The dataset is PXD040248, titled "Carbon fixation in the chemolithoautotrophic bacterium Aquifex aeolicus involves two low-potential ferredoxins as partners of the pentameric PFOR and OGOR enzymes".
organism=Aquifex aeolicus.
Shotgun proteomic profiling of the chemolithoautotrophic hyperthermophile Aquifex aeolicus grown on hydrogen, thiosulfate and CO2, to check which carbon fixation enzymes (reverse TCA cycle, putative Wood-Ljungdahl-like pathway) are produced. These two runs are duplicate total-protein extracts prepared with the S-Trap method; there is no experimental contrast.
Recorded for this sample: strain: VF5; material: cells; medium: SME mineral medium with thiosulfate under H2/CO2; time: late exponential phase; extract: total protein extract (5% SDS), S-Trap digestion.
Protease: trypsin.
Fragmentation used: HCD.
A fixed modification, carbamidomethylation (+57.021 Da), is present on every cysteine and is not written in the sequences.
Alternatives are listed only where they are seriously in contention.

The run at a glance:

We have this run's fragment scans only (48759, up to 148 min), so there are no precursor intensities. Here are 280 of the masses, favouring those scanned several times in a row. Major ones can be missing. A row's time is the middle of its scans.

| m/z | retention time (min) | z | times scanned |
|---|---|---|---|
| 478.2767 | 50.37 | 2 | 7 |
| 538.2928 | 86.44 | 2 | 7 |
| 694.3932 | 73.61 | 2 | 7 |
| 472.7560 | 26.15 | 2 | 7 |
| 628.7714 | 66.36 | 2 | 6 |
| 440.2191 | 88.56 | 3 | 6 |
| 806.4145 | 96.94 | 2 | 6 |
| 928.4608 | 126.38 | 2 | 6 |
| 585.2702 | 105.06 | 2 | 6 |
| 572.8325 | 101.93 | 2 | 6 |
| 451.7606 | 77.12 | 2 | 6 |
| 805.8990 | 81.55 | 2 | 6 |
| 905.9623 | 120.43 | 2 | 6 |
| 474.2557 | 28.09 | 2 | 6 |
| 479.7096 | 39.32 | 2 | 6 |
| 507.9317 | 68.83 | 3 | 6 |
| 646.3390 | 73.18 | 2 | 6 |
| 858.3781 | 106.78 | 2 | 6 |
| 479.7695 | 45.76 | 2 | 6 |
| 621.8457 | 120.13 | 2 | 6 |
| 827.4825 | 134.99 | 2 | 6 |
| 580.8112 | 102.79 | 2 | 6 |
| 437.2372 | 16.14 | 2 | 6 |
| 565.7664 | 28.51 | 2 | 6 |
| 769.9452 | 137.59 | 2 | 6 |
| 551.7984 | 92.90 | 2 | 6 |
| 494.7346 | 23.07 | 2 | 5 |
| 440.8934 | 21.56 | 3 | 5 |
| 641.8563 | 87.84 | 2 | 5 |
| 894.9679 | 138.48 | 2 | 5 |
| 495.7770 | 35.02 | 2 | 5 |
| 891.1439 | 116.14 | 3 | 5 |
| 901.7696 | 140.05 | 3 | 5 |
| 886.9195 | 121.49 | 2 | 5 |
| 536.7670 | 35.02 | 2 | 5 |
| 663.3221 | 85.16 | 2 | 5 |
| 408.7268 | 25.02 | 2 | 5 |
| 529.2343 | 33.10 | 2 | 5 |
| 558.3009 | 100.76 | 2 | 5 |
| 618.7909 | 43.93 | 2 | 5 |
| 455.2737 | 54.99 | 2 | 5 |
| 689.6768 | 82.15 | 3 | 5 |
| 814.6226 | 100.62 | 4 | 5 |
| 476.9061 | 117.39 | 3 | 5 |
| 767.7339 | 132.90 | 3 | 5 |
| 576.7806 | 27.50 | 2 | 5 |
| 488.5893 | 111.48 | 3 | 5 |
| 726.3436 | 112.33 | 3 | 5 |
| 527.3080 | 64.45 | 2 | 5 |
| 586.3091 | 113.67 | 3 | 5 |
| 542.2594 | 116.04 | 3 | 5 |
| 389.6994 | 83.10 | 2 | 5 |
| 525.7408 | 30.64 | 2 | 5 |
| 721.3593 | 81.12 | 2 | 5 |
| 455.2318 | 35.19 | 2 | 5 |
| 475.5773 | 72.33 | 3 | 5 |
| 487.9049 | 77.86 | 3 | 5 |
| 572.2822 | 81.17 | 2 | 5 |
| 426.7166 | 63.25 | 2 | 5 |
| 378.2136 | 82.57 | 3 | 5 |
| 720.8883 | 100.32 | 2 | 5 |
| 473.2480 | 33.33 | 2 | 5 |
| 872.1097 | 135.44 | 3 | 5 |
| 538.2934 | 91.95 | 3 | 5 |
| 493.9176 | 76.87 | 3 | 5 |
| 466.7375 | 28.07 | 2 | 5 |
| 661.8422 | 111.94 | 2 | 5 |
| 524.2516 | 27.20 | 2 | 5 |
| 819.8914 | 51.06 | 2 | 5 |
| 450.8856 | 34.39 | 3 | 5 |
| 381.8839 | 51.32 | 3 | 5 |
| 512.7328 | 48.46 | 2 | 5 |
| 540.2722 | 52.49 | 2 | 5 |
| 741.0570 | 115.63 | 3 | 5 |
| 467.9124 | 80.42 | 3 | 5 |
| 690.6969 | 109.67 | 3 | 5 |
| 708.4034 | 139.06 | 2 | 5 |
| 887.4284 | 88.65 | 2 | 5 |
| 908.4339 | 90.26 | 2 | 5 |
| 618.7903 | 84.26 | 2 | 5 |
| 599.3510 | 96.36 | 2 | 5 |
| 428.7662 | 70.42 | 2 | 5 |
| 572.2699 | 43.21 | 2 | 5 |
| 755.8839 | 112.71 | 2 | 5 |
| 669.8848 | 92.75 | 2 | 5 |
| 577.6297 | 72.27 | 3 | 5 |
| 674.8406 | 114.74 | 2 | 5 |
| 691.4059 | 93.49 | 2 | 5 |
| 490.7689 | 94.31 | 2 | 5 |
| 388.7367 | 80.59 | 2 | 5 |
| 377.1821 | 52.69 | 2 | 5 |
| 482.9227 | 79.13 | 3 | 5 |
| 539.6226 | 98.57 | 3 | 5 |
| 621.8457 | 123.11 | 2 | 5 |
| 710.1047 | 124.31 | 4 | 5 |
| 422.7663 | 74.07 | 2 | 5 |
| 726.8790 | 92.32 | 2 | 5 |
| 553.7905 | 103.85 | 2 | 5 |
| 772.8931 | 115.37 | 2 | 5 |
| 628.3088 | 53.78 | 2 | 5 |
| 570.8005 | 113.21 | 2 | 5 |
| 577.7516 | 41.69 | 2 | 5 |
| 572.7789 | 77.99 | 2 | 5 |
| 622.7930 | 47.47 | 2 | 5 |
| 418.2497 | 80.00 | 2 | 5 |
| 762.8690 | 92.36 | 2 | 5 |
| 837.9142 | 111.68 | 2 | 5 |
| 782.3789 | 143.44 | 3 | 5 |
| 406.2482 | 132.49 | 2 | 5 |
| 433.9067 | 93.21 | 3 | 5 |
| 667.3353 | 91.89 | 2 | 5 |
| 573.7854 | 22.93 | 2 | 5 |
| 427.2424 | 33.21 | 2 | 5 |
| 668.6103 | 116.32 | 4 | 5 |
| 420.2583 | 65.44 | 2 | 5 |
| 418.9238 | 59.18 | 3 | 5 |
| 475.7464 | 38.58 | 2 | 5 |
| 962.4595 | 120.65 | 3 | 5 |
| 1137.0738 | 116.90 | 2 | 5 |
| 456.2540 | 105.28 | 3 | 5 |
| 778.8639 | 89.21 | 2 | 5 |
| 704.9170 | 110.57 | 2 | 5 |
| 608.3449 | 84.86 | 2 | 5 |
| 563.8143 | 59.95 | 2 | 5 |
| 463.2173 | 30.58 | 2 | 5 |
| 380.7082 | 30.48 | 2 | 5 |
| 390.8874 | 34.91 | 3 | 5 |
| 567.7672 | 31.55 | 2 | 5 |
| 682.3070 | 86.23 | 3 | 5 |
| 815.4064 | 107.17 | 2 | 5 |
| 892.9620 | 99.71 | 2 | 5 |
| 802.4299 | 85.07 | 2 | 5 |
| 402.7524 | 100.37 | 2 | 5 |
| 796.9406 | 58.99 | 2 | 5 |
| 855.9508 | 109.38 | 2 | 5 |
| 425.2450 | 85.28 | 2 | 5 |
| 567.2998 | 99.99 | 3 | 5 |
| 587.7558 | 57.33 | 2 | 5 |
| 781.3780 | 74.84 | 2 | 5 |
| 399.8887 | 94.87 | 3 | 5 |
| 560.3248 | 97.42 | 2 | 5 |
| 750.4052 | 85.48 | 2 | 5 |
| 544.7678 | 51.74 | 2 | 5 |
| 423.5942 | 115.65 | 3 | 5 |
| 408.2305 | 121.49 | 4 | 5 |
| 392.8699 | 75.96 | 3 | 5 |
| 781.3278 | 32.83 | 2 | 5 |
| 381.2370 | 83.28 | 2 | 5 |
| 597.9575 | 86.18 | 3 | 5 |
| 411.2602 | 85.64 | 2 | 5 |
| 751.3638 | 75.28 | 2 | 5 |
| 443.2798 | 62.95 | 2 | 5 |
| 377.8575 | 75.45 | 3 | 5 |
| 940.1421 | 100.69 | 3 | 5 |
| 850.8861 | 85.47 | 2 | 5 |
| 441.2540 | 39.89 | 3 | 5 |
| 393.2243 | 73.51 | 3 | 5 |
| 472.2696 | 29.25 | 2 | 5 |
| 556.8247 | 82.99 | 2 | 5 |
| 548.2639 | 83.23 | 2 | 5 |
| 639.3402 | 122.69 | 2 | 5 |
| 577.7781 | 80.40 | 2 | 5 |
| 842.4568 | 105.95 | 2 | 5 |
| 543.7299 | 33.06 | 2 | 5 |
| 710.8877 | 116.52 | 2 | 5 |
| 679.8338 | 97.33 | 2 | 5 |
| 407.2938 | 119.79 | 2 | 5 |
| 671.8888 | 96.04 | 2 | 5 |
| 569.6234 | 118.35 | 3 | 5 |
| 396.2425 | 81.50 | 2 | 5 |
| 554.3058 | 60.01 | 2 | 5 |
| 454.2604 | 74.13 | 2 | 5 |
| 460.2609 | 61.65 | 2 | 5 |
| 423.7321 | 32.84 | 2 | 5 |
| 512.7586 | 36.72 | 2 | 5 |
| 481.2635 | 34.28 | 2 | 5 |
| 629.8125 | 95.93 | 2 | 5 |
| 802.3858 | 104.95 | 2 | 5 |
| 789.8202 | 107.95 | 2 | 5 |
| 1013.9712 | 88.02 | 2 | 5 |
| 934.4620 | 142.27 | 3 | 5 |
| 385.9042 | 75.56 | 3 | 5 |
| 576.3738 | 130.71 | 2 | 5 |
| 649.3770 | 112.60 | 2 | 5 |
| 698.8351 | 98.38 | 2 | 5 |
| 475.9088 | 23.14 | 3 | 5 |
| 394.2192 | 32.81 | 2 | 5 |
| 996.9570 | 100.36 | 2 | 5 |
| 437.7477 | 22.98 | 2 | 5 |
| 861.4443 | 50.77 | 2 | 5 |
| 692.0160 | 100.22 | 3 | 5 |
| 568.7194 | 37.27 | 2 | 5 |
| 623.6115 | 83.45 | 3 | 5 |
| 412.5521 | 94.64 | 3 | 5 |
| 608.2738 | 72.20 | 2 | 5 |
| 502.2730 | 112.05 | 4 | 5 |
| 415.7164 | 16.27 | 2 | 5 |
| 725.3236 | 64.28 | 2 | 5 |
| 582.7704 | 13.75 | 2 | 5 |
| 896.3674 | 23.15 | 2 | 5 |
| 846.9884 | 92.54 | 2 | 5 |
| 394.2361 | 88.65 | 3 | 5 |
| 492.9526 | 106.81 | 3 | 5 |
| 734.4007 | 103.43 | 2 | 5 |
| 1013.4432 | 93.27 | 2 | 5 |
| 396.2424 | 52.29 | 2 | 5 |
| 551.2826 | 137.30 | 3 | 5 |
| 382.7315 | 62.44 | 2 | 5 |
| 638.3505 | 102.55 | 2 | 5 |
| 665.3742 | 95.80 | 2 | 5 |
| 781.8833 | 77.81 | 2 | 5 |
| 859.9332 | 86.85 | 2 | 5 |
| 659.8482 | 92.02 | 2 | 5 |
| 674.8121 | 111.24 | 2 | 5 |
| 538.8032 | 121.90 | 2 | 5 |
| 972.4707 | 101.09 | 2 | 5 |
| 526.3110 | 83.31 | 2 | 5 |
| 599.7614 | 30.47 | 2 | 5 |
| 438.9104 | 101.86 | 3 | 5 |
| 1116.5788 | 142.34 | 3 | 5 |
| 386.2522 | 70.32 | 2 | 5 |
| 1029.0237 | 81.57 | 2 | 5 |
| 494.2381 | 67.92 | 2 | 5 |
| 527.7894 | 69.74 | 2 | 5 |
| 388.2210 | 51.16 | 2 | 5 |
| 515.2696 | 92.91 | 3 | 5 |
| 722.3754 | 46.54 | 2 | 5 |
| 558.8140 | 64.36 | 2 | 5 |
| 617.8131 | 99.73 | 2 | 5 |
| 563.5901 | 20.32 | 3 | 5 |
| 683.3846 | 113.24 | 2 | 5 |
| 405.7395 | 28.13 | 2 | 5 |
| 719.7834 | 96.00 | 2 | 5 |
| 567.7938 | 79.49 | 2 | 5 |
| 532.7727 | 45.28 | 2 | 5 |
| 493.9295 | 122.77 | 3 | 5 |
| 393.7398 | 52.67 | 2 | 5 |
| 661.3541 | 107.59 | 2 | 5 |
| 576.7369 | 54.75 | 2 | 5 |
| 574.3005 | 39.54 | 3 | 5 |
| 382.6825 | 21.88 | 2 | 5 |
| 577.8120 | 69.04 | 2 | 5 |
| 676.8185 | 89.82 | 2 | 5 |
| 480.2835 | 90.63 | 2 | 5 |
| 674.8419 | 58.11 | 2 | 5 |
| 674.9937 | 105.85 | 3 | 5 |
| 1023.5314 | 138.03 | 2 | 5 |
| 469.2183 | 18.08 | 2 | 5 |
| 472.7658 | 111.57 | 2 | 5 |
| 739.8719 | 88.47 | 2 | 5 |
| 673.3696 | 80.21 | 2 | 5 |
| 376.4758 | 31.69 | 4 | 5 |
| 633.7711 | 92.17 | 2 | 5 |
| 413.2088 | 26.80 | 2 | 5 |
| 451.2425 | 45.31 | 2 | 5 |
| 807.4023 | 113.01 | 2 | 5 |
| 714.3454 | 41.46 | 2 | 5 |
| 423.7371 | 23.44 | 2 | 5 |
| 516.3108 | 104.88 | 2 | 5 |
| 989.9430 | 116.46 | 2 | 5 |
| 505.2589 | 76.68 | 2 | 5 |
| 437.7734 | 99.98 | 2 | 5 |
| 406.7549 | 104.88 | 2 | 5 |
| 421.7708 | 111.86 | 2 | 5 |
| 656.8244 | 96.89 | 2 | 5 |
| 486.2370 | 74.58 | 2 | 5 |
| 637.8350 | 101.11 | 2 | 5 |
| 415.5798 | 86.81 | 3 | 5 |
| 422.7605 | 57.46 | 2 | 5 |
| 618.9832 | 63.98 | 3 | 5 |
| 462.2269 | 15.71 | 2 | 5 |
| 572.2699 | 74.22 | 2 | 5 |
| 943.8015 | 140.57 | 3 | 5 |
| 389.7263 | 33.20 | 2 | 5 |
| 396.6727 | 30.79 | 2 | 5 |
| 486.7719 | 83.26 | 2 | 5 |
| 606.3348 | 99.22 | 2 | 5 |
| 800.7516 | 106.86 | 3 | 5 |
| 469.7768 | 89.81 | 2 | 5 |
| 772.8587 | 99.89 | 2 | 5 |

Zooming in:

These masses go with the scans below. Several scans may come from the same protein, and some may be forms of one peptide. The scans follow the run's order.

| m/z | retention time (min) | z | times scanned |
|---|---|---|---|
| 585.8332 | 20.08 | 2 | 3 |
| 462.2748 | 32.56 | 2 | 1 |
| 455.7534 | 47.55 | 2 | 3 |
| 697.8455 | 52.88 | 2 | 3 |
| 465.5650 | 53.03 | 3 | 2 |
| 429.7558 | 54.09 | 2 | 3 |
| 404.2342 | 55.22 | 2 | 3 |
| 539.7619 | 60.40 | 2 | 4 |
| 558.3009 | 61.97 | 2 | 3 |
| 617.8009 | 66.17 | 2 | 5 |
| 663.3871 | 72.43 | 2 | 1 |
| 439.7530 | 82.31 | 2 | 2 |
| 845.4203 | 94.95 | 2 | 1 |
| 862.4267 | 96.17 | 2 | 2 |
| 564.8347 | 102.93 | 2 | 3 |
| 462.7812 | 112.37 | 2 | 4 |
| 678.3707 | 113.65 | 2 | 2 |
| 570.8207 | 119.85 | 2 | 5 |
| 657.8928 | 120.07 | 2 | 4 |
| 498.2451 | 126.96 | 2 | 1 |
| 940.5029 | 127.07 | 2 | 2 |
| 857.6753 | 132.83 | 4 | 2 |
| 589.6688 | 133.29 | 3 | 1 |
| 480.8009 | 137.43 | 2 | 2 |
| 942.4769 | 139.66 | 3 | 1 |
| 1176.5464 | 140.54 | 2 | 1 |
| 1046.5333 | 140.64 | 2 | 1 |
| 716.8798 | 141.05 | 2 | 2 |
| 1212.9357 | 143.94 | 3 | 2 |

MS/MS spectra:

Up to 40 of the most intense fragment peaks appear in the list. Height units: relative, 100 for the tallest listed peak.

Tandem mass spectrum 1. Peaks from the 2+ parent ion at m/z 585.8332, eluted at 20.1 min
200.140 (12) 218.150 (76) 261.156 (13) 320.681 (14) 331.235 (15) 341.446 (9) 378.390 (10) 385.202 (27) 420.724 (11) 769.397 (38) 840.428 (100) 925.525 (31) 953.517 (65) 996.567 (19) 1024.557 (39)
Likeliest peptide: RVANQAEAIAK, very strong, 99%
Matched peaks: 218.150 y2 | 331.235 y3 | 320.681 b6²⁺ | 769.397 b7 | 385.202 b7²⁺ | 840.428 b8 | 420.724 b8²⁺ | 953.517 b9 | 1024.557 b10 | 200.140 y2-H2O | 925.525 a9 | 996.567 a10

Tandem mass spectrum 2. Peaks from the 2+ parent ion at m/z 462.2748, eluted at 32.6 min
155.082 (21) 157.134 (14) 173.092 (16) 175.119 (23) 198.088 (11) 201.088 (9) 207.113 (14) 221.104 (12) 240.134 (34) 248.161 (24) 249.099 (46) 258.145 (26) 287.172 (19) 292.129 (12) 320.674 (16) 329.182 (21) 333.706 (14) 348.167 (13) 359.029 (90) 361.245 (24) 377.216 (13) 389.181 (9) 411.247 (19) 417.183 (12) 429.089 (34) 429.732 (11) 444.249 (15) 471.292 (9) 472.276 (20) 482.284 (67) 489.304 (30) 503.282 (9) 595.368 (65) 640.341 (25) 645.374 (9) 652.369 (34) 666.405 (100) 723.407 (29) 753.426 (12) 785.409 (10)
Likeliest peptide: GSIAIAHVR, very strong, 99%
Matched peaks: 175.119 y1 | 411.247 y3 | 482.284 y4 | 595.368 y5 | 666.405 y6 | 333.706 y6²⁺ | 258.145 b3 | 329.182 b4 | 240.134 b3-H2O

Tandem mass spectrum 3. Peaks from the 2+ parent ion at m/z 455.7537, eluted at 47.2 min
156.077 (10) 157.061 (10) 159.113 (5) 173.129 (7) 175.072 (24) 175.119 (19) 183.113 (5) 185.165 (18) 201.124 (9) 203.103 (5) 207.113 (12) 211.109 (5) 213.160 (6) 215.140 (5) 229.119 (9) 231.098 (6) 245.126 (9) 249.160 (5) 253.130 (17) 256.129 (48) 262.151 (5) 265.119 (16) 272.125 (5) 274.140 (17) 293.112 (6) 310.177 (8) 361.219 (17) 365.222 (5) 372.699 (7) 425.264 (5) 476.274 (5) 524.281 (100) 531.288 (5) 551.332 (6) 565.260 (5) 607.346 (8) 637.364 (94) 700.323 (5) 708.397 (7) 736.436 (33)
Likeliest peptide: SSVLYVSR, very strong, 99%
Matched peaks: 175.119 y1 | 262.151 y2 | 361.219 y3 | 524.281 y4 | 637.364 y5 | 736.436 y6 | 175.072 b2 | 274.140 b3 | 245.126 y2-NH3 | 157.061 b2-H2O | 256.129 b3-H2O | 185.165 internal VL-CO | 213.160 internal VL

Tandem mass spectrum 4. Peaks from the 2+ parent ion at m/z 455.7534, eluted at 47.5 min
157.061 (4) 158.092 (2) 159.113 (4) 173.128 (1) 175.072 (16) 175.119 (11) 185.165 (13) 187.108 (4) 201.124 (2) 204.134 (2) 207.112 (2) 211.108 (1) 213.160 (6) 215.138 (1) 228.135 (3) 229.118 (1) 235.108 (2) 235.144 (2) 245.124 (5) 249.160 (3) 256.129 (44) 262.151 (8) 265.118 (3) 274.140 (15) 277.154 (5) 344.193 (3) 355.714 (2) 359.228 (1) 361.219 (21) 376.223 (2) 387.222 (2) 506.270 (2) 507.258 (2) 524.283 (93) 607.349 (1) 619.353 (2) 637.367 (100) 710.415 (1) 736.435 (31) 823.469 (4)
Same precursor as scan 3 and at about the same time. Recurring here: scan 3's b2, b3, y1, y2, y3, y4, y5 and y6.
Likeliest peptide: SSVLYVSR, very strong, 99%
Matched peaks: 175.119 y1 | 262.151 y2 | 361.219 y3 | 524.283 y4 | 637.367 y5 | 736.435 y6 | 823.469 y7 | 175.072 b2 | 274.140 b3 | 387.222 b4 | 158.092 y1-NH3 | 245.124 y2-NH3 | 344.193 y3-NH3 | 506.270 y4-H2O | 507.258 y4-NH3 | 619.353 y5-H2O | 157.061 b2-H2O | 256.129 b3-H2O | 359.228 a4 | 159.113 internal SV-CO | 185.165 internal VL-CO | 187.108 internal SV | 213.160 internal VL | 249.160 internal LY-CO | 277.154 internal LY | 376.223 internal VLY

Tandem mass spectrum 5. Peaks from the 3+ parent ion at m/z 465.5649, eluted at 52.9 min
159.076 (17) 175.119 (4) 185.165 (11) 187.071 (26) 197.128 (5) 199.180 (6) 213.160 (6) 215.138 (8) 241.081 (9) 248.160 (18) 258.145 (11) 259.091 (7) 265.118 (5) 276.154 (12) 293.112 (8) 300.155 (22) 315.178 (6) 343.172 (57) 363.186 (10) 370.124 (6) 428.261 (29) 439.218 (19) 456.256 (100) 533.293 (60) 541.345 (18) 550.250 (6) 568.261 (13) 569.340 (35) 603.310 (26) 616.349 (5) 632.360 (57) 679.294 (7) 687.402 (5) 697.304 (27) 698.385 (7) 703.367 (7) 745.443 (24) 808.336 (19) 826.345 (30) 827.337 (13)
Likeliest peptide: RGEILEEEYEK, very strong, 99%
Matched peaks: 276.154 y2 | 439.218 y3 | 568.261 y4 | 697.304 y5 | 826.345 y6 | 343.172 b3 | 456.256 b4 | 569.340 b5 | 698.385 b6 | 258.145 y2-H2O | 550.250 y4-H2O | 679.294 y5-H2O | 808.336 y6-H2O | 315.178 a3 | 428.261 a4 | 541.345 a5 | 241.081 internal EE-H2O | 259.091 internal EE | 265.118 internal EY-CO | 293.112 internal EY
Likely also present: GEIVGIDTK (2+), giving 187.071 b2 | 248.160 y2 | 300.155 b3 | 363.186 y3 | 533.293 y5 | 632.360 y6 | 745.443 y7

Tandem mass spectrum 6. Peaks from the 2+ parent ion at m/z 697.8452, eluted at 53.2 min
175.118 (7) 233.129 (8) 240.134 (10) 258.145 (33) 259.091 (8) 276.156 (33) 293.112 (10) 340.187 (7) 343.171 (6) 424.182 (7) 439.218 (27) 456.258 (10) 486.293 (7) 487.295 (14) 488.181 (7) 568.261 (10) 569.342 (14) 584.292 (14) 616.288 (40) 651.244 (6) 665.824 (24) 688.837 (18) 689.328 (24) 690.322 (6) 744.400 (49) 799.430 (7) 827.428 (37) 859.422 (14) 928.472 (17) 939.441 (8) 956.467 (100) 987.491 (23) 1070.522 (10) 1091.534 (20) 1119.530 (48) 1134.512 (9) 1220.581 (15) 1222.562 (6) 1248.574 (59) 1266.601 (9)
Same neutral mass as scan 5, in a different charge state and at about the same time. Shared peaks include scan 5's b3, b4, b5, y2, y3 and y4.
Likeliest peptide: RGEILEEEYEK, very strong, 99%
Matched peaks: 276.156 y2 | 439.218 y3 | 568.261 y4 | 939.441 y7 | 343.171 b3 | 456.258 b4 | 569.342 b5 | 827.428 b7 | 956.467 b8 | 1119.530 b9 | 1248.574 b10 | 258.145 y2-H2O | 1220.581 y10-H2O | 799.430 a7 | 928.472 a8 | 1091.534 a9 | 688.837 prec-H2O²⁺ | 689.328 prec-NH3²⁺ | 259.091 internal EE | 293.112 internal EY
Likely also present: YPM[Oxidation]GADPTGQVSR (2+), giving 175.118 y1 | 651.244 b6 | 744.400 y7 | 859.422 y8 | 987.491 y10

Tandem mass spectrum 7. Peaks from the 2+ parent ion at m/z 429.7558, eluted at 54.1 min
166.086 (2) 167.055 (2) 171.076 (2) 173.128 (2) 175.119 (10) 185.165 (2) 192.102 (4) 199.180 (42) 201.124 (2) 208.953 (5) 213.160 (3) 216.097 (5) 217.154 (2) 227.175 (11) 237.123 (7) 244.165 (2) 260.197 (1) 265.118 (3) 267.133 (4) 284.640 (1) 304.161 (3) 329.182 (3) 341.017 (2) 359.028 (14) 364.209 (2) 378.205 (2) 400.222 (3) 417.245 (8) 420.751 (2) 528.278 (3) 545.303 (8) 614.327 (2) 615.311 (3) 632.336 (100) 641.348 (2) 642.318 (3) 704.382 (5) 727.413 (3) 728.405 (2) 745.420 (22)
Likeliest peptide: LLSQLER, very strong, 99%
Matched peaks: 175.119 y1 | 304.161 y2 | 417.245 y3 | 545.303 y4 | 632.336 y5 | 745.420 y6 | 227.175 b2 | 400.222 y3-NH3 | 528.278 y4-NH3 | 614.327 y5-H2O | 615.311 y5-NH3 | 727.413 y6-H2O | 364.209 y6-H2O²⁺ | 199.180 a2 | 420.751 prec-H2O²⁺ | 173.128 internal LS-CO | 201.124 internal LS | 216.097 internal SQ | 329.182 internal LSQ

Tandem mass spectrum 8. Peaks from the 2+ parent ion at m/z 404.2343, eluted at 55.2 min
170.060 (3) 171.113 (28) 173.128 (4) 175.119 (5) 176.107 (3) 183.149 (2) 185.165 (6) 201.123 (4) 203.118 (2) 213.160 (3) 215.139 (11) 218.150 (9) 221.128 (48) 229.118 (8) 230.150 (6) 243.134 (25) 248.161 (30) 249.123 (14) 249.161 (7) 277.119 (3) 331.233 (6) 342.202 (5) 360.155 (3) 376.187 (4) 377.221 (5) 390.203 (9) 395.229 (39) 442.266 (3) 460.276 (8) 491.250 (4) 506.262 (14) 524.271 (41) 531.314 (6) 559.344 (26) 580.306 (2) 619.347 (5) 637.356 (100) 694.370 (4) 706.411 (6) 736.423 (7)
Likeliest peptide: AVIEFTK, very strong, 99%
Matched peaks: 248.161 y2 | 395.229 y3 | 524.271 y4 | 637.356 y5 | 736.423 y6 | 171.113 b2 | 230.150 y2-H2O | 377.221 y3-H2O | 506.262 y4-H2O | 619.347 y5-H2O | 185.165 internal VI-CO | 213.160 internal VI | 215.139 internal IE-CO | 243.134 internal IE | 277.119 internal EF | 342.202 internal VIE | 390.203 internal IEF | 491.250 internal IEFT
Likely also present: TFVEIAK (2+), giving 218.150 y2 | 249.123 b2 | 331.233 y3 | 460.276 y4 | 559.344 y5 | 706.411 y6

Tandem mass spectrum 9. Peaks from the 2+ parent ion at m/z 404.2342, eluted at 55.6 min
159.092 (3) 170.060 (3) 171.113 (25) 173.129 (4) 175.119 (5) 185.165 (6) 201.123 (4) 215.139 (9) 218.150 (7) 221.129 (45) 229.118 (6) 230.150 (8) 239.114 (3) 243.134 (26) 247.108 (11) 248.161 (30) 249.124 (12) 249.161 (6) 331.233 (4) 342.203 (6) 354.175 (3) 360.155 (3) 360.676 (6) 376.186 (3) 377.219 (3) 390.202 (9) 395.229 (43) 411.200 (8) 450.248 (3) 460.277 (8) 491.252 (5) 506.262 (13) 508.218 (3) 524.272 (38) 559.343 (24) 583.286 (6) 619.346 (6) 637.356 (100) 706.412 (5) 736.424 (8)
Same precursor as scan 8 and at about the same time. Shared peaks include that scan's b2, y2, y3, y4, y5 and y6.
Likeliest peptide: AVIEFTK, very strong, 99%
Matched peaks: 248.161 y2 | 395.229 y3 | 524.272 y4 | 637.356 y5 | 736.424 y6 | 171.113 b2 | 230.150 y2-H2O | 377.219 y3-H2O | 506.262 y4-H2O | 619.346 y5-H2O | 215.139 internal IE-CO | 221.129 internal FT-CO | 243.134 internal IE | 249.124 internal FT | 342.203 internal VIE | 390.202 internal IEF | 491.252 internal IEFT

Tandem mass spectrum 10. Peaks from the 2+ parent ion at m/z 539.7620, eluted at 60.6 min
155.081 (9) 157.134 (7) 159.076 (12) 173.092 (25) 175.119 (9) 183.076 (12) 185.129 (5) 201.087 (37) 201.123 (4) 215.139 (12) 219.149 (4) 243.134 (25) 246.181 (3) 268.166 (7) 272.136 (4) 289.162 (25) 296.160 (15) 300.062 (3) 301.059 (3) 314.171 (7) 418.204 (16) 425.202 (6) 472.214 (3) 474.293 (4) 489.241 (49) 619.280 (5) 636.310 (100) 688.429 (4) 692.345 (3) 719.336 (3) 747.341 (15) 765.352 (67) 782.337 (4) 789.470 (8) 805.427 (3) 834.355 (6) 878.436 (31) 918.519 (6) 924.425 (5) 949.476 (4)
Likeliest peptide: EALEFAENR, very strong, 99%
Matched peaks: 175.119 y1 | 289.162 y2 | 418.204 y3 | 489.241 y4 | 636.310 y5 | 765.352 y6 | 878.436 y7 | 949.476 y8 | 201.087 b2 | 314.171 b3 | 272.136 y2-NH3 | 472.214 y4-NH3 | 619.280 y5-NH3 | 747.341 y6-H2O | 183.076 b2-H2O | 296.160 b3-H2O | 425.202 b4-H2O | 173.092 a2 | 157.134 internal AL-CO | 185.129 internal AL | 215.139 internal LE-CO | 243.134 internal LE

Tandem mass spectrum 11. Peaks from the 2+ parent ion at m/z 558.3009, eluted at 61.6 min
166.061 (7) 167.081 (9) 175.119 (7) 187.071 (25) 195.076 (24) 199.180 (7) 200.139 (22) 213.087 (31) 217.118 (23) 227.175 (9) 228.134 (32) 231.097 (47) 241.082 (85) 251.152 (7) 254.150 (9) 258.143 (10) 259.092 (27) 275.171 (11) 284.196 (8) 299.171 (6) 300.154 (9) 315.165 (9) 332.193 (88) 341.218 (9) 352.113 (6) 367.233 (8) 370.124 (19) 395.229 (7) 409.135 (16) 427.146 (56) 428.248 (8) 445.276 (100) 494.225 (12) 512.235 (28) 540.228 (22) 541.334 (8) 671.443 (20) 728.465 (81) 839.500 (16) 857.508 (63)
Likeliest peptide: EEEGIILGQK, very strong, 99%
Matched peaks: 275.171 y2 | 332.193 y3 | 445.276 y4 | 671.443 y6 | 728.465 y7 | 857.508 y8 | 259.092 b2 | 258.143 y2-NH3 | 315.165 y3-NH3 | 428.248 y4-NH3 | 541.334 y5-NH3 | 839.500 y8-H2O | 241.082 b2-H2O | 370.124 b3-H2O | 427.146 b4-H2O | 540.228 b5-H2O | 231.097 a2 | 187.071 internal EG | 199.180 internal II-CO | 227.175 internal II | 284.196 internal GII | 299.171 internal LGQ | 300.154 internal EGI

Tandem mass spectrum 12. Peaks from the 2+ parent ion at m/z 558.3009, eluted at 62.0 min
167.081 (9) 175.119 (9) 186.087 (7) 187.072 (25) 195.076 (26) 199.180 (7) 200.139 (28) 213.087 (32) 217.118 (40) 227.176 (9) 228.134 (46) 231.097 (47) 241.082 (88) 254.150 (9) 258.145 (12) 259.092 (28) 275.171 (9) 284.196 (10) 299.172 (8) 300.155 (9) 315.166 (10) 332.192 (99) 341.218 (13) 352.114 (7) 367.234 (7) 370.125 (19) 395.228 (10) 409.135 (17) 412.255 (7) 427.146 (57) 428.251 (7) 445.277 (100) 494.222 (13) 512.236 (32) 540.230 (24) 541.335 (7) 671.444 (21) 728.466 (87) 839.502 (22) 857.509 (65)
The same precursor as scan 11 and at about the same time. Recurring here: scan 11's b2, y2, y3, y4, y6, y7 and y8.
Likeliest peptide: EEEGIILGQK, very strong, 99%
Matched peaks: 275.171 y2 | 332.192 y3 | 445.277 y4 | 671.444 y6 | 728.466 y7 | 857.509 y8 | 259.092 b2 | 258.145 y2-NH3 | 315.166 y3-NH3 | 428.251 y4-NH3 | 541.335 y5-NH3 | 839.502 y8-H2O | 241.082 b2-H2O | 370.125 b3-H2O | 427.146 b4-H2O | 540.230 b5-H2O | 231.097 a2 | 186.087 internal GQ | 187.072 internal EG | 199.180 internal II-CO | 227.176 internal II | 284.196 internal GII | 299.172 internal LGQ | 300.155 internal EGI | 412.255 internal ILGQ

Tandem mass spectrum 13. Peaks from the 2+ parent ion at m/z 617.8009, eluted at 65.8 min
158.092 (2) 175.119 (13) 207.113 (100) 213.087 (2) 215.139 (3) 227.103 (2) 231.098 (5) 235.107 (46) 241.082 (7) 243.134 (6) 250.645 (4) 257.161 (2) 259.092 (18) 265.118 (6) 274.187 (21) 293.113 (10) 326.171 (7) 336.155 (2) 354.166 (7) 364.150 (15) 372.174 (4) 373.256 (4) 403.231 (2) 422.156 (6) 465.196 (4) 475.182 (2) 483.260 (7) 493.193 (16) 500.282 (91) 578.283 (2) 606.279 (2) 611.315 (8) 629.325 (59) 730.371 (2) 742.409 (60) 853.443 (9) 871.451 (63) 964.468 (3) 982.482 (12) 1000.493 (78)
Likeliest peptide: AYEEIEPEVR, very strong, 99%
Matched peaks: 175.119 y1 | 274.187 y2 | 403.231 y3 | 500.282 y4 | 629.325 y5 | 742.409 y6 | 871.451 y7 | 1000.493 y8 | 235.107 b2 | 364.150 b3 | 493.193 b4 | 606.279 b5 | 158.092 y1-NH3 | 257.161 y2-NH3 | 483.260 y4-NH3 | 611.315 y5-H2O | 853.443 y7-H2O | 982.482 y8-H2O | 475.182 b4-H2O | 207.113 a2 | 336.155 a3 | 465.196 a4 | 578.283 a5 | 215.139 internal EI-CO | 227.103 internal EP | 231.098 internal EE-CO | 241.082 internal EE-H2O | 243.134 internal EI | 259.092 internal EE | 265.118 internal YE-CO | 293.113 internal YE | 326.171 internal PEV | 354.166 internal EEI-H2O | 372.174 internal EEI | 422.156 internal YEE

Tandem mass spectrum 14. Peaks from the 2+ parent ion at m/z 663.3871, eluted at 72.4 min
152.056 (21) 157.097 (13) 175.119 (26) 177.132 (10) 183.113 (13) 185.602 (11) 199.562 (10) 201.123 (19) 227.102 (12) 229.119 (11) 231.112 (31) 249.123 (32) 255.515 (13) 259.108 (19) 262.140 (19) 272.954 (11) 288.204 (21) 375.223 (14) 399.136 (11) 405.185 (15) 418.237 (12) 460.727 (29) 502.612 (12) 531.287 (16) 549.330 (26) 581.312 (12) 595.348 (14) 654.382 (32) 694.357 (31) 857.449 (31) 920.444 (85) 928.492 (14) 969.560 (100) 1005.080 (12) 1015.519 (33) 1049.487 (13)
Likeliest peptide: EVKPGEVLVIDK, strong, 90%
Matched peaks: 262.140 y2 | 375.223 y3 | 969.560 y9 | 549.330 y10²⁺ | 229.119 b2 | 418.237 b8-NH3²⁺ | 201.123 a2 | 654.382 prec-H2O²⁺ | 595.348 internal PGEVLV

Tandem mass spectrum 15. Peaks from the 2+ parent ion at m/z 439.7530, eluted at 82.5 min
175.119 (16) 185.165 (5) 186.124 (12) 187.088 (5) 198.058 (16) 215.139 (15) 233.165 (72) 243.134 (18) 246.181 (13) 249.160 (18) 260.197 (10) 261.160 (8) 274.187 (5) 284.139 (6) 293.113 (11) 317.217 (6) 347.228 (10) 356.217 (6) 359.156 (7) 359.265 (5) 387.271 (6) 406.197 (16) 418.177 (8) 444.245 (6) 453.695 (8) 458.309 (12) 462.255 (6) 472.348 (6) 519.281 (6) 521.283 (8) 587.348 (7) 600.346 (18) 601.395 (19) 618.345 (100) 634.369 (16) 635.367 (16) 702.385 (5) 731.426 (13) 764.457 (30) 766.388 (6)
Likeliest peptide: FIGVDSLK, very strong, 99%
Matched peaks: 260.197 y2 | 347.228 y3 | 462.255 y4 | 618.345 y6 | 731.426 y7 | 261.160 b2 | 444.245 y4-H2O | 233.165 a2 | 359.156 internal GVDS
Likely also present: LELAQFR (2+), giving 175.119 y1 | 243.134 b2 | 356.217 b3 | 521.283 y4 | 634.369 y5 | 702.385 b6

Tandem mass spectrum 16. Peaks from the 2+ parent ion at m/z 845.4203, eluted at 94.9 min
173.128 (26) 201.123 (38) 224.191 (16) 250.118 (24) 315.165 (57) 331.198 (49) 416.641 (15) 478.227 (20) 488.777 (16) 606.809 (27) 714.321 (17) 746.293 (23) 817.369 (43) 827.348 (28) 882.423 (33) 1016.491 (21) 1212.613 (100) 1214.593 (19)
Likeliest peptide: SLNYPVEVEDNVPSK, strong, 90%
Matched peaks: 331.198 y3 | 1016.491 y9 | 1212.613 y11 | 606.809 y11²⁺ | 201.123 b2 | 315.165 b3 | 478.227 b4 | 173.128 a2

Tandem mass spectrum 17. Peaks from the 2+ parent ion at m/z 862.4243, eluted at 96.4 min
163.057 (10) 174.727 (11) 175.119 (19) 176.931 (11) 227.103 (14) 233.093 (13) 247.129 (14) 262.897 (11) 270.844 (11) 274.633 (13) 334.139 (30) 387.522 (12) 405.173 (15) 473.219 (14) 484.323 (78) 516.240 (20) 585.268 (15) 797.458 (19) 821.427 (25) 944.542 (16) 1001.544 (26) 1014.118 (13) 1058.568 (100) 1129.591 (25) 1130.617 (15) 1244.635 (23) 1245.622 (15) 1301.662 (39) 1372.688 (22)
Likeliest peptide: YSTAGN[Deamidated]AGGFNAQPLVR, very strong, 98%
Matched peaks: 175.119 y1 | 484.323 y4 | 797.458 y7 | 1001.544 y9 | 1058.568 y10 | 1129.591 y11 | 1244.635 y12 | 1301.662 y13 | 1372.688 y14 | 233.093 b2-H2O | 334.139 b3-H2O | 405.173 b4-H2O

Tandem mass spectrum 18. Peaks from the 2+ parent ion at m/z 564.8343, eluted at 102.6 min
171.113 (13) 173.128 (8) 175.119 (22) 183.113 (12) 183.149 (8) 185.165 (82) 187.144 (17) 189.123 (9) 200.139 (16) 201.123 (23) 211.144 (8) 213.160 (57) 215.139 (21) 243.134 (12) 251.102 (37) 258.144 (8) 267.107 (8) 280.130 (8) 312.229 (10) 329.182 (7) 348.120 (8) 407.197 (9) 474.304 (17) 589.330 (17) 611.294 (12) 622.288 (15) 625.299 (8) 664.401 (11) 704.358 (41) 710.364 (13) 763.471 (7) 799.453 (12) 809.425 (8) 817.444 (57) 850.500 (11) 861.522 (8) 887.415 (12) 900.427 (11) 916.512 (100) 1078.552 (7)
Likeliest peptide: VIVIDDSLVR, very strong, 99%
Matched peaks: 175.119 y1 | 474.304 y4 | 589.330 y5 | 704.358 y6 | 817.444 y7 | 916.512 y8 | 213.160 b2 | 312.229 b3 | 185.165 a2 | 173.128 internal SL-CO | 183.113 internal SL-H2O | 201.123 internal SL

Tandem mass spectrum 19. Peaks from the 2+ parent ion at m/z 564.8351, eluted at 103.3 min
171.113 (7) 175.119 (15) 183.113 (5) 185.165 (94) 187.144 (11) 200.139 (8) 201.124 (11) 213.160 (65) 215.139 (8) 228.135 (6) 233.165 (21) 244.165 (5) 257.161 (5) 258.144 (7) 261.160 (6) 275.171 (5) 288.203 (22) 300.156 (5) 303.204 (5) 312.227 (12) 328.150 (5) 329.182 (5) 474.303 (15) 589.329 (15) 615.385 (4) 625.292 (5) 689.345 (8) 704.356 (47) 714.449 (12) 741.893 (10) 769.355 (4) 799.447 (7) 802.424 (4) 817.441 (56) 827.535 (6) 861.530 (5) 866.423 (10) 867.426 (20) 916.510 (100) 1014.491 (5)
The same precursor as scan 18. Shared peaks include that scan's b2, b3, y1, y4, y5, y6, y7 and y8.
Likeliest peptide: VIVIDDSLVR, very strong, 99%
Matched peaks: 175.119 y1 | 474.303 y4 | 589.329 y5 | 704.356 y6 | 817.441 y7 | 916.510 y8 | 213.160 b2 | 312.227 b3 | 257.161 y2-NH3 | 185.165 a2 | 183.113 internal SL-H2O | 201.124 internal SL

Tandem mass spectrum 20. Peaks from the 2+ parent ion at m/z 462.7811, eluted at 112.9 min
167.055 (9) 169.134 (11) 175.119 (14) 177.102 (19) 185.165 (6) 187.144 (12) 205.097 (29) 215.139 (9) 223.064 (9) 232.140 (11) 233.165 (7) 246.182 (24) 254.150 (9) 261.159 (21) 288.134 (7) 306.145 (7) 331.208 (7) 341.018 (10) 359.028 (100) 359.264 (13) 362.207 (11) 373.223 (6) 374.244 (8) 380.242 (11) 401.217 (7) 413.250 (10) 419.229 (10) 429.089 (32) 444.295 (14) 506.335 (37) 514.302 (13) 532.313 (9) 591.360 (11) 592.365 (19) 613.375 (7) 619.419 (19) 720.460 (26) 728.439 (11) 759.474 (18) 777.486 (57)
Likeliest peptide: FGTIFLVK, very strong, 99%
Matched peaks: 246.182 y2 | 359.264 y3 | 506.335 y4 | 619.419 y5 | 720.460 y6 | 777.486 y7 | 205.097 b2 | 306.145 b3 | 419.229 b4 | 759.474 y7-H2O | 380.242 y7-H2O²⁺ | 288.134 b3-H2O | 401.217 b4-H2O | 177.102 a2 | 187.144 internal TI-CO | 215.139 internal TI | 233.165 internal IF-CO | 261.159 internal IF | 362.207 internal TIF | 374.244 internal IFL

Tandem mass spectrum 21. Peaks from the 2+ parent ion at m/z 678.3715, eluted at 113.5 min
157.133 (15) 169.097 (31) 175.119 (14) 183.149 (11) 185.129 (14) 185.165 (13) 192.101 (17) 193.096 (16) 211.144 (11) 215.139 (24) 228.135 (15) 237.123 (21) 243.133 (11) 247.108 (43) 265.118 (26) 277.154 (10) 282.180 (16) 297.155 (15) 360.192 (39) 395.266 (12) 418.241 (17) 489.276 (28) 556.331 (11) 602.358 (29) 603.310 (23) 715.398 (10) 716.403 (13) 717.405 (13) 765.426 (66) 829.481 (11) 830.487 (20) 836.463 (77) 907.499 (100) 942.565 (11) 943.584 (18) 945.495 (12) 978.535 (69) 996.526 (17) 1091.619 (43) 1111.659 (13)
Likeliest peptide: YTLAAAYIAGVSR, very strong, 99%
Matched peaks: 175.119 y1 | 418.241 y4 | 489.276 y5 | 602.358 y6 | 765.426 y7 | 836.463 y8 | 907.499 y9 | 978.535 y10 | 1091.619 y11 | 265.118 b2 | 247.108 b2-H2O | 360.192 b3-H2O | 237.123 a2 | 157.133 internal LA-CO | 185.129 internal LA | 215.139 internal TL | 228.135 internal AGV | 277.154 internal YI

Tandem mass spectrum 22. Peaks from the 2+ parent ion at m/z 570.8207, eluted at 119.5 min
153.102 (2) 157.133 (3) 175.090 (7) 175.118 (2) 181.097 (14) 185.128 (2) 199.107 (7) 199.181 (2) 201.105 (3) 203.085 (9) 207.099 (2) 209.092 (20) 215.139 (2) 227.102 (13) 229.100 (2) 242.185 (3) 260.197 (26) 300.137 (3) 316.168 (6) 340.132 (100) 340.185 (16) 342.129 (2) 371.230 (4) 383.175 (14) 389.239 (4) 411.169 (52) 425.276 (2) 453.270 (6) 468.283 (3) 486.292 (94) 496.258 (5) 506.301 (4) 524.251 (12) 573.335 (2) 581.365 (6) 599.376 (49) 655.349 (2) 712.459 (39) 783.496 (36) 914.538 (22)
Likeliest peptide: EPMALLPELK, very strong, 99%
Matched peaks: 260.197 y2 | 389.239 y3 | 486.292 y4 | 599.376 y5 | 712.459 y6 | 783.496 y7 | 914.538 y8 | 506.301 y9²⁺ | 227.102 b2 | 655.349 b6 | 242.185 y2-H2O | 371.230 y3-H2O | 468.283 y4-H2O | 581.365 y5-H2O | 209.092 b2-H2O | 340.132 b3-H2O | 411.169 b4-H2O | 524.251 b5-H2O | 199.107 a2 | 157.133 internal AL-CO | 175.090 internal MA-CO | 185.128 internal AL | 201.105 internal PM-CO | 203.085 internal MA | 229.100 internal PM | 300.137 internal PMA | 316.168 internal MAL | 340.185 internal LPE | 453.270 internal LLPE

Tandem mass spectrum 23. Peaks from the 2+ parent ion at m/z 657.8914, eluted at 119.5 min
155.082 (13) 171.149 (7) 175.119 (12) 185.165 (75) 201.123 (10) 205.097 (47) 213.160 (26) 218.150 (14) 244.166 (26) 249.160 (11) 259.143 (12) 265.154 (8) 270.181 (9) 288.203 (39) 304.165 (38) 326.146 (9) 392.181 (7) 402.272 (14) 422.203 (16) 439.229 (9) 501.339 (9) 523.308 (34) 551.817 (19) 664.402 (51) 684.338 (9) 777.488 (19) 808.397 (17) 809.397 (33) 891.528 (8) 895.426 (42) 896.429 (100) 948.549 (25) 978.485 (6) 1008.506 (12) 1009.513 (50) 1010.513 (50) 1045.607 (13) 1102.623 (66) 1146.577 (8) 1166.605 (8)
Likeliest peptide: IVGPGNIYVALAK, very strong, 99%
Matched peaks: 218.150 y2 | 402.272 y4 | 501.339 y5 | 664.402 y6 | 777.488 y7 | 891.528 y8 | 948.549 y9 | 1045.607 y10 | 523.308 y10²⁺ | 1102.623 y11 | 551.817 y11²⁺ | 213.160 b2 | 270.181 b3 | 201.123 y2-NH3 | 185.165 a2 | 326.146 internal GPGN
Likely also present: FGVISGNFSDLR (2+), giving 175.119 y1 | 205.097 b2 | 288.203 y2 | 304.165 b3 | 808.397 y7 | 895.426 y8 | 1008.506 y9

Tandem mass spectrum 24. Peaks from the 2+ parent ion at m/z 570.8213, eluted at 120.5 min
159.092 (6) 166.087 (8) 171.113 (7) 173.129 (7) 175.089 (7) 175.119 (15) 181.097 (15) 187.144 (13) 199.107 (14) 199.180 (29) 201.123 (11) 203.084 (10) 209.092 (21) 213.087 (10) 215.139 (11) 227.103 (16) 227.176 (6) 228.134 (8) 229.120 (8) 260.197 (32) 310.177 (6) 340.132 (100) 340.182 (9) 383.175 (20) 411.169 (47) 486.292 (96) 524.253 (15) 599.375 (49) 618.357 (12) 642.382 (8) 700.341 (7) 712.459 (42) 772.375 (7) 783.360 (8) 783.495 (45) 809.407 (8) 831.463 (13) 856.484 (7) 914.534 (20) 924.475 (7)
Same precursor as scan 22. The peaks in common include that scan's b2, y2, y4, y5, y6, y7 and y8.
Likeliest peptide: EPMALLPELK, very strong, 99%
Matched peaks: 260.197 y2 | 486.292 y4 | 599.375 y5 | 712.459 y6 | 783.495 y7 | 914.534 y8 | 227.103 b2 | 209.092 b2-H2O | 340.132 b3-H2O | 411.169 b4-H2O | 524.253 b5-H2O | 199.107 a2 | 175.089 internal MA-CO | 199.180 internal LL-CO | 203.084 internal MA | 227.176 internal LL

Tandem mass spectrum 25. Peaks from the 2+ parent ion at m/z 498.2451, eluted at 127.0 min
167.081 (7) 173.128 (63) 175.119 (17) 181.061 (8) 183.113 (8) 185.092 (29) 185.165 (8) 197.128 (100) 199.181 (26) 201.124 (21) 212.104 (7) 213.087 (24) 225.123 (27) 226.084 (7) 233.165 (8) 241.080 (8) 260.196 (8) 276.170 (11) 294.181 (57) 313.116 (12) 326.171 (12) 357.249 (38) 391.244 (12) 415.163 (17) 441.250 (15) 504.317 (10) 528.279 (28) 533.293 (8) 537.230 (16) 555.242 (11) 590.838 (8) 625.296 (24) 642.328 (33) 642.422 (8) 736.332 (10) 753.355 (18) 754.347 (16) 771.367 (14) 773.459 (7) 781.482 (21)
Likeliest peptide: [Gln->pyro-Glu]-QLENSFFK, very strong, 99%
Matched peaks: 294.181 y2 | 441.250 y3 | 528.279 y4 | 642.328 y5 | 771.367 y6 | 225.123 b2 | 555.242 b5 | 276.170 y2-H2O | 625.296 y5-NH3 | 753.355 y6-H2O | 754.347 y6-NH3 | 537.230 b5-H2O | 197.128 a2 | 326.171 a3

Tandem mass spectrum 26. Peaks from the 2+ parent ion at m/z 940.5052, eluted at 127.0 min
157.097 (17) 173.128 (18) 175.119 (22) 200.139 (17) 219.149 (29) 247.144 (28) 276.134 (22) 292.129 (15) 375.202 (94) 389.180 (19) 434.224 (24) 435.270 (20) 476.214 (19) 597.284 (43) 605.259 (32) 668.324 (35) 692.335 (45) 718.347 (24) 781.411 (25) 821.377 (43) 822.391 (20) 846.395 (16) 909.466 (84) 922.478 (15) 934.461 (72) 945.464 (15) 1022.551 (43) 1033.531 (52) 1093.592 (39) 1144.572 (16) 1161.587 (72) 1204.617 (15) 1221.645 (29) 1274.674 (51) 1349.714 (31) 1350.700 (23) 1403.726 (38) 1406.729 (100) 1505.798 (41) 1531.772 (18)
Likeliest peptide: VFQVGGAQAIGALAYGTEK, strong, 90%
Matched peaks: 434.224 y4 | 597.284 y5 | 668.324 y6 | 781.411 y7 | 909.466 y9 | 1022.551 y10 | 1093.592 y11 | 1221.645 y12 | 1349.714 y14 | 1406.729 y15 | 1505.798 y16 | 247.144 b2 | 375.202 b3 | 1204.617 y12-NH3 | 1274.674 y13-H2O | 219.149 a2 | 157.097 internal VG | 276.134 internal FQ | 292.129 internal AYG

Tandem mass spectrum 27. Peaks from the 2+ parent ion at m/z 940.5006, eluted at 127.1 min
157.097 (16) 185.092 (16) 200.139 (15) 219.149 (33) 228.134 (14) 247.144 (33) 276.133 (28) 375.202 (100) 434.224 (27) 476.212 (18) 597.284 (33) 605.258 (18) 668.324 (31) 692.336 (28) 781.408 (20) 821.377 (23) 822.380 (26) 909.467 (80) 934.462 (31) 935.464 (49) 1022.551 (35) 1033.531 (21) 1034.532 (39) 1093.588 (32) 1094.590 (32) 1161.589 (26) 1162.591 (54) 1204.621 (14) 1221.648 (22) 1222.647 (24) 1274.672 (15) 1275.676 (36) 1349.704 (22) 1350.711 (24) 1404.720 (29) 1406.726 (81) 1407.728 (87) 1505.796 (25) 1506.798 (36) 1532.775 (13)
The same precursor as scan 26 and at about the same time. Shared peaks include that scan's y7, y9, y10, y11, y12, y14, y15 and y16.
Likeliest peptide: VFQVGGAQAIGALAYGTEK, very strong, 99%
Matched peaks: 434.224 y4 | 597.284 y5 | 668.324 y6 | 781.408 y7 | 909.467 y9 | 1022.551 y10 | 1093.588 y11 | 1221.648 y12 | 1349.704 y14 | 1406.726 y15 | 1505.796 y16 | 247.144 b2 | 375.202 b3 | 1204.621 y12-NH3 | 1274.672 y13-H2O | 219.149 a2 | 157.097 internal VG | 200.139 internal QV-CO | 228.134 internal QV | 276.133 internal FQ | 1094.590 y11 13C | 1222.647 y12 13C | 1350.711 y14 13C | 1407.728 y15 13C | 1506.798 y16 13C
Likely also present: SPYQEIQVIESPEFGR (2+), giving 185.092 b2 | 476.212 b4 | 605.258 b5 | 692.336 y6 | 821.377 y7 | 934.462 y8 | 1033.531 y9 | 1161.589 y10

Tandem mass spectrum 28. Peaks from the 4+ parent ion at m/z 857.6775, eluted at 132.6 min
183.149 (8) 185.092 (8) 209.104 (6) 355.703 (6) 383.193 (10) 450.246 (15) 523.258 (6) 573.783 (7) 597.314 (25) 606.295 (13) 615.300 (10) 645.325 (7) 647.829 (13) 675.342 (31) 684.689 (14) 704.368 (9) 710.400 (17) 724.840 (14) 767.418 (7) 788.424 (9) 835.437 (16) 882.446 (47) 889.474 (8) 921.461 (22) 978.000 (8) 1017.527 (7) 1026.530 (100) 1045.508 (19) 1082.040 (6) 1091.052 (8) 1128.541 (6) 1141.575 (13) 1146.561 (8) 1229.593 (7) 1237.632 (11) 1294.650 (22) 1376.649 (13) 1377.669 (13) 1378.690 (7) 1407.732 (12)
Likeliest peptide: HAGAIFLGDYTTEPLGDYVLGPNHTLPTGGSTR, very strong, 99%
Matched peaks: 675.342 y7 | 788.424 y8 | 889.474 y9 | 1026.530 y10 | 1237.632 y12 | 1294.650 y13 | 647.829 y13²⁺ | 1407.732 y14 | 704.368 y14²⁺ | 835.437 y16²⁺ | 921.461 y18²⁺ | 978.000 y19²⁺ | 684.689 y20³⁺ | 1091.052 y21²⁺ | 1141.575 y22²⁺ | 209.104 b2 | 450.246 b5 | 597.314 b6 | 710.400 b7 | 355.703 b7²⁺ | 767.418 b8 | 882.446 b9 | 1045.508 b10 | 523.258 b10²⁺ | 1146.561 b11 | 573.783 b11²⁺ | 1376.649 b13 | 1017.527 y20-H2O²⁺ | 1082.040 y21-H2O²⁺ | 1128.541 b11-H2O | 1229.593 b12-H2O | 615.300 b12-H2O²⁺ | 383.193 internal PLGD | 645.325 internal PLGDYV

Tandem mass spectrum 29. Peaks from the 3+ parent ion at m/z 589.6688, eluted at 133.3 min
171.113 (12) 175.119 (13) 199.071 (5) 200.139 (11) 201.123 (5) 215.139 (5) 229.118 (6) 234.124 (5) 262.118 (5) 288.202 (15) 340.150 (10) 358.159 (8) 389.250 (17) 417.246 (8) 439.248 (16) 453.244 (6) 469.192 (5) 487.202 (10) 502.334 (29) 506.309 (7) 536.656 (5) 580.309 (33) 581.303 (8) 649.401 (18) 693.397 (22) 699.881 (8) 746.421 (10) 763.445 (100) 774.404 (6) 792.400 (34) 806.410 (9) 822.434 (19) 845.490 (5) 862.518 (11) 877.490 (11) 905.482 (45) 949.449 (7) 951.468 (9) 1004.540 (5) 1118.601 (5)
Likeliest peptide: VAVVHN[Deamidated]GNLVNFLTLR, moderate, 75%; VAVVHNGN[Deamidated]LVNFLTLR, very weak, 20%
Matched peaks (top candidate): 175.119 y1 | 288.202 y2 | 389.250 y3 | 502.334 y4 | 649.401 y5 | 763.445 y6 | 862.518 y7 | 699.881 y12²⁺ | 171.113 b2 | 506.309 b5 | 792.400 b8 | 905.482 b9 | 453.244 b9²⁺ | 1004.540 b10 | 1118.601 b11 | 746.421 y6-NH3 | 845.490 y7-NH3 | 877.490 a9 | 215.139 internal LT | 234.124 internal NF-CO | 262.118 internal NF

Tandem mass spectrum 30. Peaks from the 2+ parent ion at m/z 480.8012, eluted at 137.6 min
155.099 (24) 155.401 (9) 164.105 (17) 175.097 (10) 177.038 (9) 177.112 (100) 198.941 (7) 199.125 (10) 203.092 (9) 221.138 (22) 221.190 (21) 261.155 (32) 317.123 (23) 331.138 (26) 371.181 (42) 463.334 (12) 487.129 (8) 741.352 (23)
Likeliest peptide: unidentified

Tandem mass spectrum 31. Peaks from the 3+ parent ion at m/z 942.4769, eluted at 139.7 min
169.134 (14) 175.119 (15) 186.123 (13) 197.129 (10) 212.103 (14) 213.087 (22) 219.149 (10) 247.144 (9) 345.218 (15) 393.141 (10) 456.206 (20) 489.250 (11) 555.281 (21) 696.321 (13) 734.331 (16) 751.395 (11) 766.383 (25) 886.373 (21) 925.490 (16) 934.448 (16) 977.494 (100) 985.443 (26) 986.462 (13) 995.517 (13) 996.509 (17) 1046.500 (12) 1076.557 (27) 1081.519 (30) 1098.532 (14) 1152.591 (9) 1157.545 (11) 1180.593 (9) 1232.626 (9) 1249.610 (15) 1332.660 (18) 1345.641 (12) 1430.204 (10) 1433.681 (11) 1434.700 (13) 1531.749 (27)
Likeliest peptide: EDNIEADVVIPVPDSGVVPALGYAEEK, strong, 90%
Matched peaks: 696.321 y6 | 977.494 y9 | 489.250 y9²⁺ | 1076.557 y10 | 1434.700 y14 | 1531.749 y15 | 766.383 y15²⁺ | 886.373 b8 | 985.443 b9 | 1098.532 b10 | 1081.519 b10-NH3 | 169.134 internal PV-CO | 197.129 internal PV | 213.087 internal PD | 456.206 internal PDSGV

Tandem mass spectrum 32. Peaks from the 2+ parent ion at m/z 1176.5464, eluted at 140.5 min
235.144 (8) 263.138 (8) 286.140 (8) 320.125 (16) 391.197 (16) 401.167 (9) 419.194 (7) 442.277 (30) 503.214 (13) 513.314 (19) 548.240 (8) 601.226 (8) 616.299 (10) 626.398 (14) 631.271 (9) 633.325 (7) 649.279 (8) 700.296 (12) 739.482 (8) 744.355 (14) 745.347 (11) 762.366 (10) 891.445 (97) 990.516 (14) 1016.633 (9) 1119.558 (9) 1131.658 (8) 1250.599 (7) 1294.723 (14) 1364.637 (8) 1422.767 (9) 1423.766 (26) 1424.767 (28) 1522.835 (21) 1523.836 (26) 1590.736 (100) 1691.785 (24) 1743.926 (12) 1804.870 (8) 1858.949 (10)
Likeliest peptide: FDGVELTPENMEVPFEELEK, very strong, 99%
Matched peaks: 891.445 y7 | 990.516 y8 | 1119.558 y9 | 1250.599 y10 | 1364.637 y11 | 1590.736 y13 | 1691.785 y14 | 1804.870 y15 | 320.125 b3 | 419.194 b4 | 548.240 b5 | 762.366 b7 | 744.355 b7-H2O | 391.197 a4 | 286.140 internal GVE | 401.167 internal DGVE | 503.214 internal PFEE | 601.226 internal PENME | 616.299 internal PFEEL | 700.296 internal PENMEV
Likely also present: VYTEDGYVEYDYLILAPGIR (2+), giving 263.138 b2 | 442.277 y4 | 513.314 y5 | 626.398 y6 | 739.482 y7 | 1422.767 y12

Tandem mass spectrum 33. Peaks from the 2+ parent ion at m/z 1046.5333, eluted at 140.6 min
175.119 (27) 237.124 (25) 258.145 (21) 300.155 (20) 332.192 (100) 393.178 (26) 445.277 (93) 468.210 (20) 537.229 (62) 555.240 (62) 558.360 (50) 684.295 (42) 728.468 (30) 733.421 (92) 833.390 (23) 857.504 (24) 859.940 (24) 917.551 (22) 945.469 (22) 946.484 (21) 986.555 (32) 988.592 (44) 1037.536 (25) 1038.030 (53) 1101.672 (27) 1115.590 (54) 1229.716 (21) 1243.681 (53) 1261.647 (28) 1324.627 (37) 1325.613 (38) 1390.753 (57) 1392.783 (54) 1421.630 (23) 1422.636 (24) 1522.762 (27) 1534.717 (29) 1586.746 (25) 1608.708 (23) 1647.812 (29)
Compared with scan 11, this peptide measures about 976.46 Da heavier. Recurring here: that scan's y3, y4, y7 and y8.
Likeliest peptide: [Gln->pyro-Glu]-QLENSFFKEEEGIILGQK, very strong, 99%
Matched peaks: 332.192 y3 | 445.277 y4 | 558.360 y5 | 728.468 y7 | 857.504 y8 | 986.555 y9 | 1115.590 y10 | 1243.681 y11 | 1390.753 y12 | 468.210 b4 | 555.240 b5 | 1421.630 b12 | 1534.717 b13 | 1647.812 b14 | 258.145 y2-NH3 | 537.229 b5-H2O | 684.295 b6-H2O | 1037.536 prec-H2O²⁺ | 1038.030 prec-NH3²⁺ | 300.155 internal EGI | 1422.636 b12 13C

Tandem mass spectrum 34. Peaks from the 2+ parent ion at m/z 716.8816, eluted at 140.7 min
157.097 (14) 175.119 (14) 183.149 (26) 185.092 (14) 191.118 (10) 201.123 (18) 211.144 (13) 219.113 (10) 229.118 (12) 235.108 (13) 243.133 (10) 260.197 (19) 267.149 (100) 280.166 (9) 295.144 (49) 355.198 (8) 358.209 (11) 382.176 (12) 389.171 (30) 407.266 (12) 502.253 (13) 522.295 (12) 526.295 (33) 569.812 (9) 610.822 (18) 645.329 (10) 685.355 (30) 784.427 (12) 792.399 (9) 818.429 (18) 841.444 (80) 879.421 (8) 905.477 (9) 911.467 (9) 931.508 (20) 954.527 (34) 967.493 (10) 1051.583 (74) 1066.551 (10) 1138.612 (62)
Likeliest peptide: FFSPLGVYDFIK, very strong, 99%
Matched peaks: 260.197 y2 | 407.266 y3 | 522.295 y4 | 685.355 y5 | 784.427 y6 | 841.444 y7 | 954.527 y8 | 1051.583 y9 | 526.295 y9²⁺ | 1138.612 y10 | 569.812 y10²⁺ | 295.144 b2 | 382.176 b3 | 911.467 b8 | 267.149 a2 | 157.097 internal GV | 183.149 internal PL-CO | 185.092 internal SP | 211.144 internal PL | 235.108 internal FS | 355.198 internal SPLG | 645.329 internal PLGVYD

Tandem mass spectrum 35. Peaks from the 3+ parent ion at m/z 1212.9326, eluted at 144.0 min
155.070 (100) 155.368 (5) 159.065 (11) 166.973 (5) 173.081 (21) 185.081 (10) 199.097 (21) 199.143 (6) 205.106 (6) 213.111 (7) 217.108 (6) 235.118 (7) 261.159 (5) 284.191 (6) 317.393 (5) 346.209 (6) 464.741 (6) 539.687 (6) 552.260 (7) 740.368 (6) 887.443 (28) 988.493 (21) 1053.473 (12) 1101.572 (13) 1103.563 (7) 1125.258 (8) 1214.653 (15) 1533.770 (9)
Likeliest peptide: ANPTWVAADMLSQAEHDELAASILLTPSEELANK picked at isotope +1, weak, 55%
Matched peaks: 261.159 y2 | 887.443 y8 | 988.493 y9 | 1101.572 y10 | 1214.653 y11 | 1533.770 y29²⁺ | 740.368 b7 | 552.260 b5-H2O

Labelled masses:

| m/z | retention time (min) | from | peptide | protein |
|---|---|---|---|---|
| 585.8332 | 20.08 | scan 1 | RVANQAEAIAK | hisD |
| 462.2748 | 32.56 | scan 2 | GSIAIAHVR | purF |
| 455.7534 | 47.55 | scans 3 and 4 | SSVLYVSR | hisD |
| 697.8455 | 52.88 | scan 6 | RGEILEEEYEK | hisD |
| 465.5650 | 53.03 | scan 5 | RGEILEEEYEK | hisD |
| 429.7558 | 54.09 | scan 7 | LLSQLER | hisD |
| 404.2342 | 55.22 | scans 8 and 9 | AVIEFTK | hisD |
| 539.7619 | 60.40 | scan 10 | EALEFAENR | hisD |
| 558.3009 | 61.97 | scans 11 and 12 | EEEGIILGQK | hisD |
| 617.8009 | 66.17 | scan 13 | AYEEIEPEVR | hisD |
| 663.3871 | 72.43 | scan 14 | EVKPGEVLVIDK | purF |
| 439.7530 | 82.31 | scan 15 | FIGVDSLK | purF |
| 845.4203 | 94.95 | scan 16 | SLNYPVEVEDNVPSK | purF |
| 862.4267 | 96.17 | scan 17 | YSTAGN[Deamidated]AGGFNAQPLVR | purF |
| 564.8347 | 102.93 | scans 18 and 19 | VIVIDDSLVR | purF |
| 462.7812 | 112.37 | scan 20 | FGTIFLVK | hisD |
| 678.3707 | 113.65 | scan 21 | YTLAAAYIAGVSR | hisD |
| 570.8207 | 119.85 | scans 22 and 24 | EPMALLPELK | hisD |
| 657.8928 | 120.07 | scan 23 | IVGPGNIYVALAK | hisD |
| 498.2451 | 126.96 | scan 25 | [Gln->pyro-Glu]-QLENSFFK | hisD |
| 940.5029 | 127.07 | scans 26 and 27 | VFQVGGAQAIGALAYGTEK | hisD |
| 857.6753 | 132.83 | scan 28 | HAGAIFLGDYTTEPLGDYVLGPNHTLPTGGSTR | hisD |
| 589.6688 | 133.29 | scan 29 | VAVVHN[Deamidated]GNLVNFLTLR (site uncertain) | purF |
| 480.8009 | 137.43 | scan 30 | not assigned | - |
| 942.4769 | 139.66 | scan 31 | EDNIEADVVIPVPDSGVVPALGYAEEK | purF |
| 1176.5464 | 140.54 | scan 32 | FDGVELTPENMEVPFEELEK | hisD |
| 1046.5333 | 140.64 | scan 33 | [Gln->pyro-Glu]-QLENSFFKEEEGIILGQK | hisD |
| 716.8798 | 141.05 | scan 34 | FFSPLGVYDFIK | hisD |
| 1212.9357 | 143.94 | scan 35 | ANPTWVAADMLSQAEHDELAASILLTPSEELANK picked at isotope +1 (uncertain) | hisD, if the peptide is right |

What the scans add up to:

- Scans 1, 3, 4, 5, 6, 7, 8, 9, 10, 11, 12, 13, 20, 21, 22, 23, 24, 25, 26, 27, 28, 32, 33 and 34: 18 peptides of Histidinol dehydrogenase (hisD, O66976). These scans cover residues 23-33, 49-55, 57-95, 103-120, 167-198, 205-217, 284-290, 301-308, 331-385, 387-394 and 399-409 of its 426 residues. Scan 35 may belong here too.
- Scans 2, 14, 15, 16, 17, 18, 19, 29 and 31: 8 peptides of Amidophosphoribosyltransferase (purF, O67236). These scans cover residues 65-90, 97-112, 220-231, 281-307, 353-362, 419-426 and 449-463 of its 465 residues.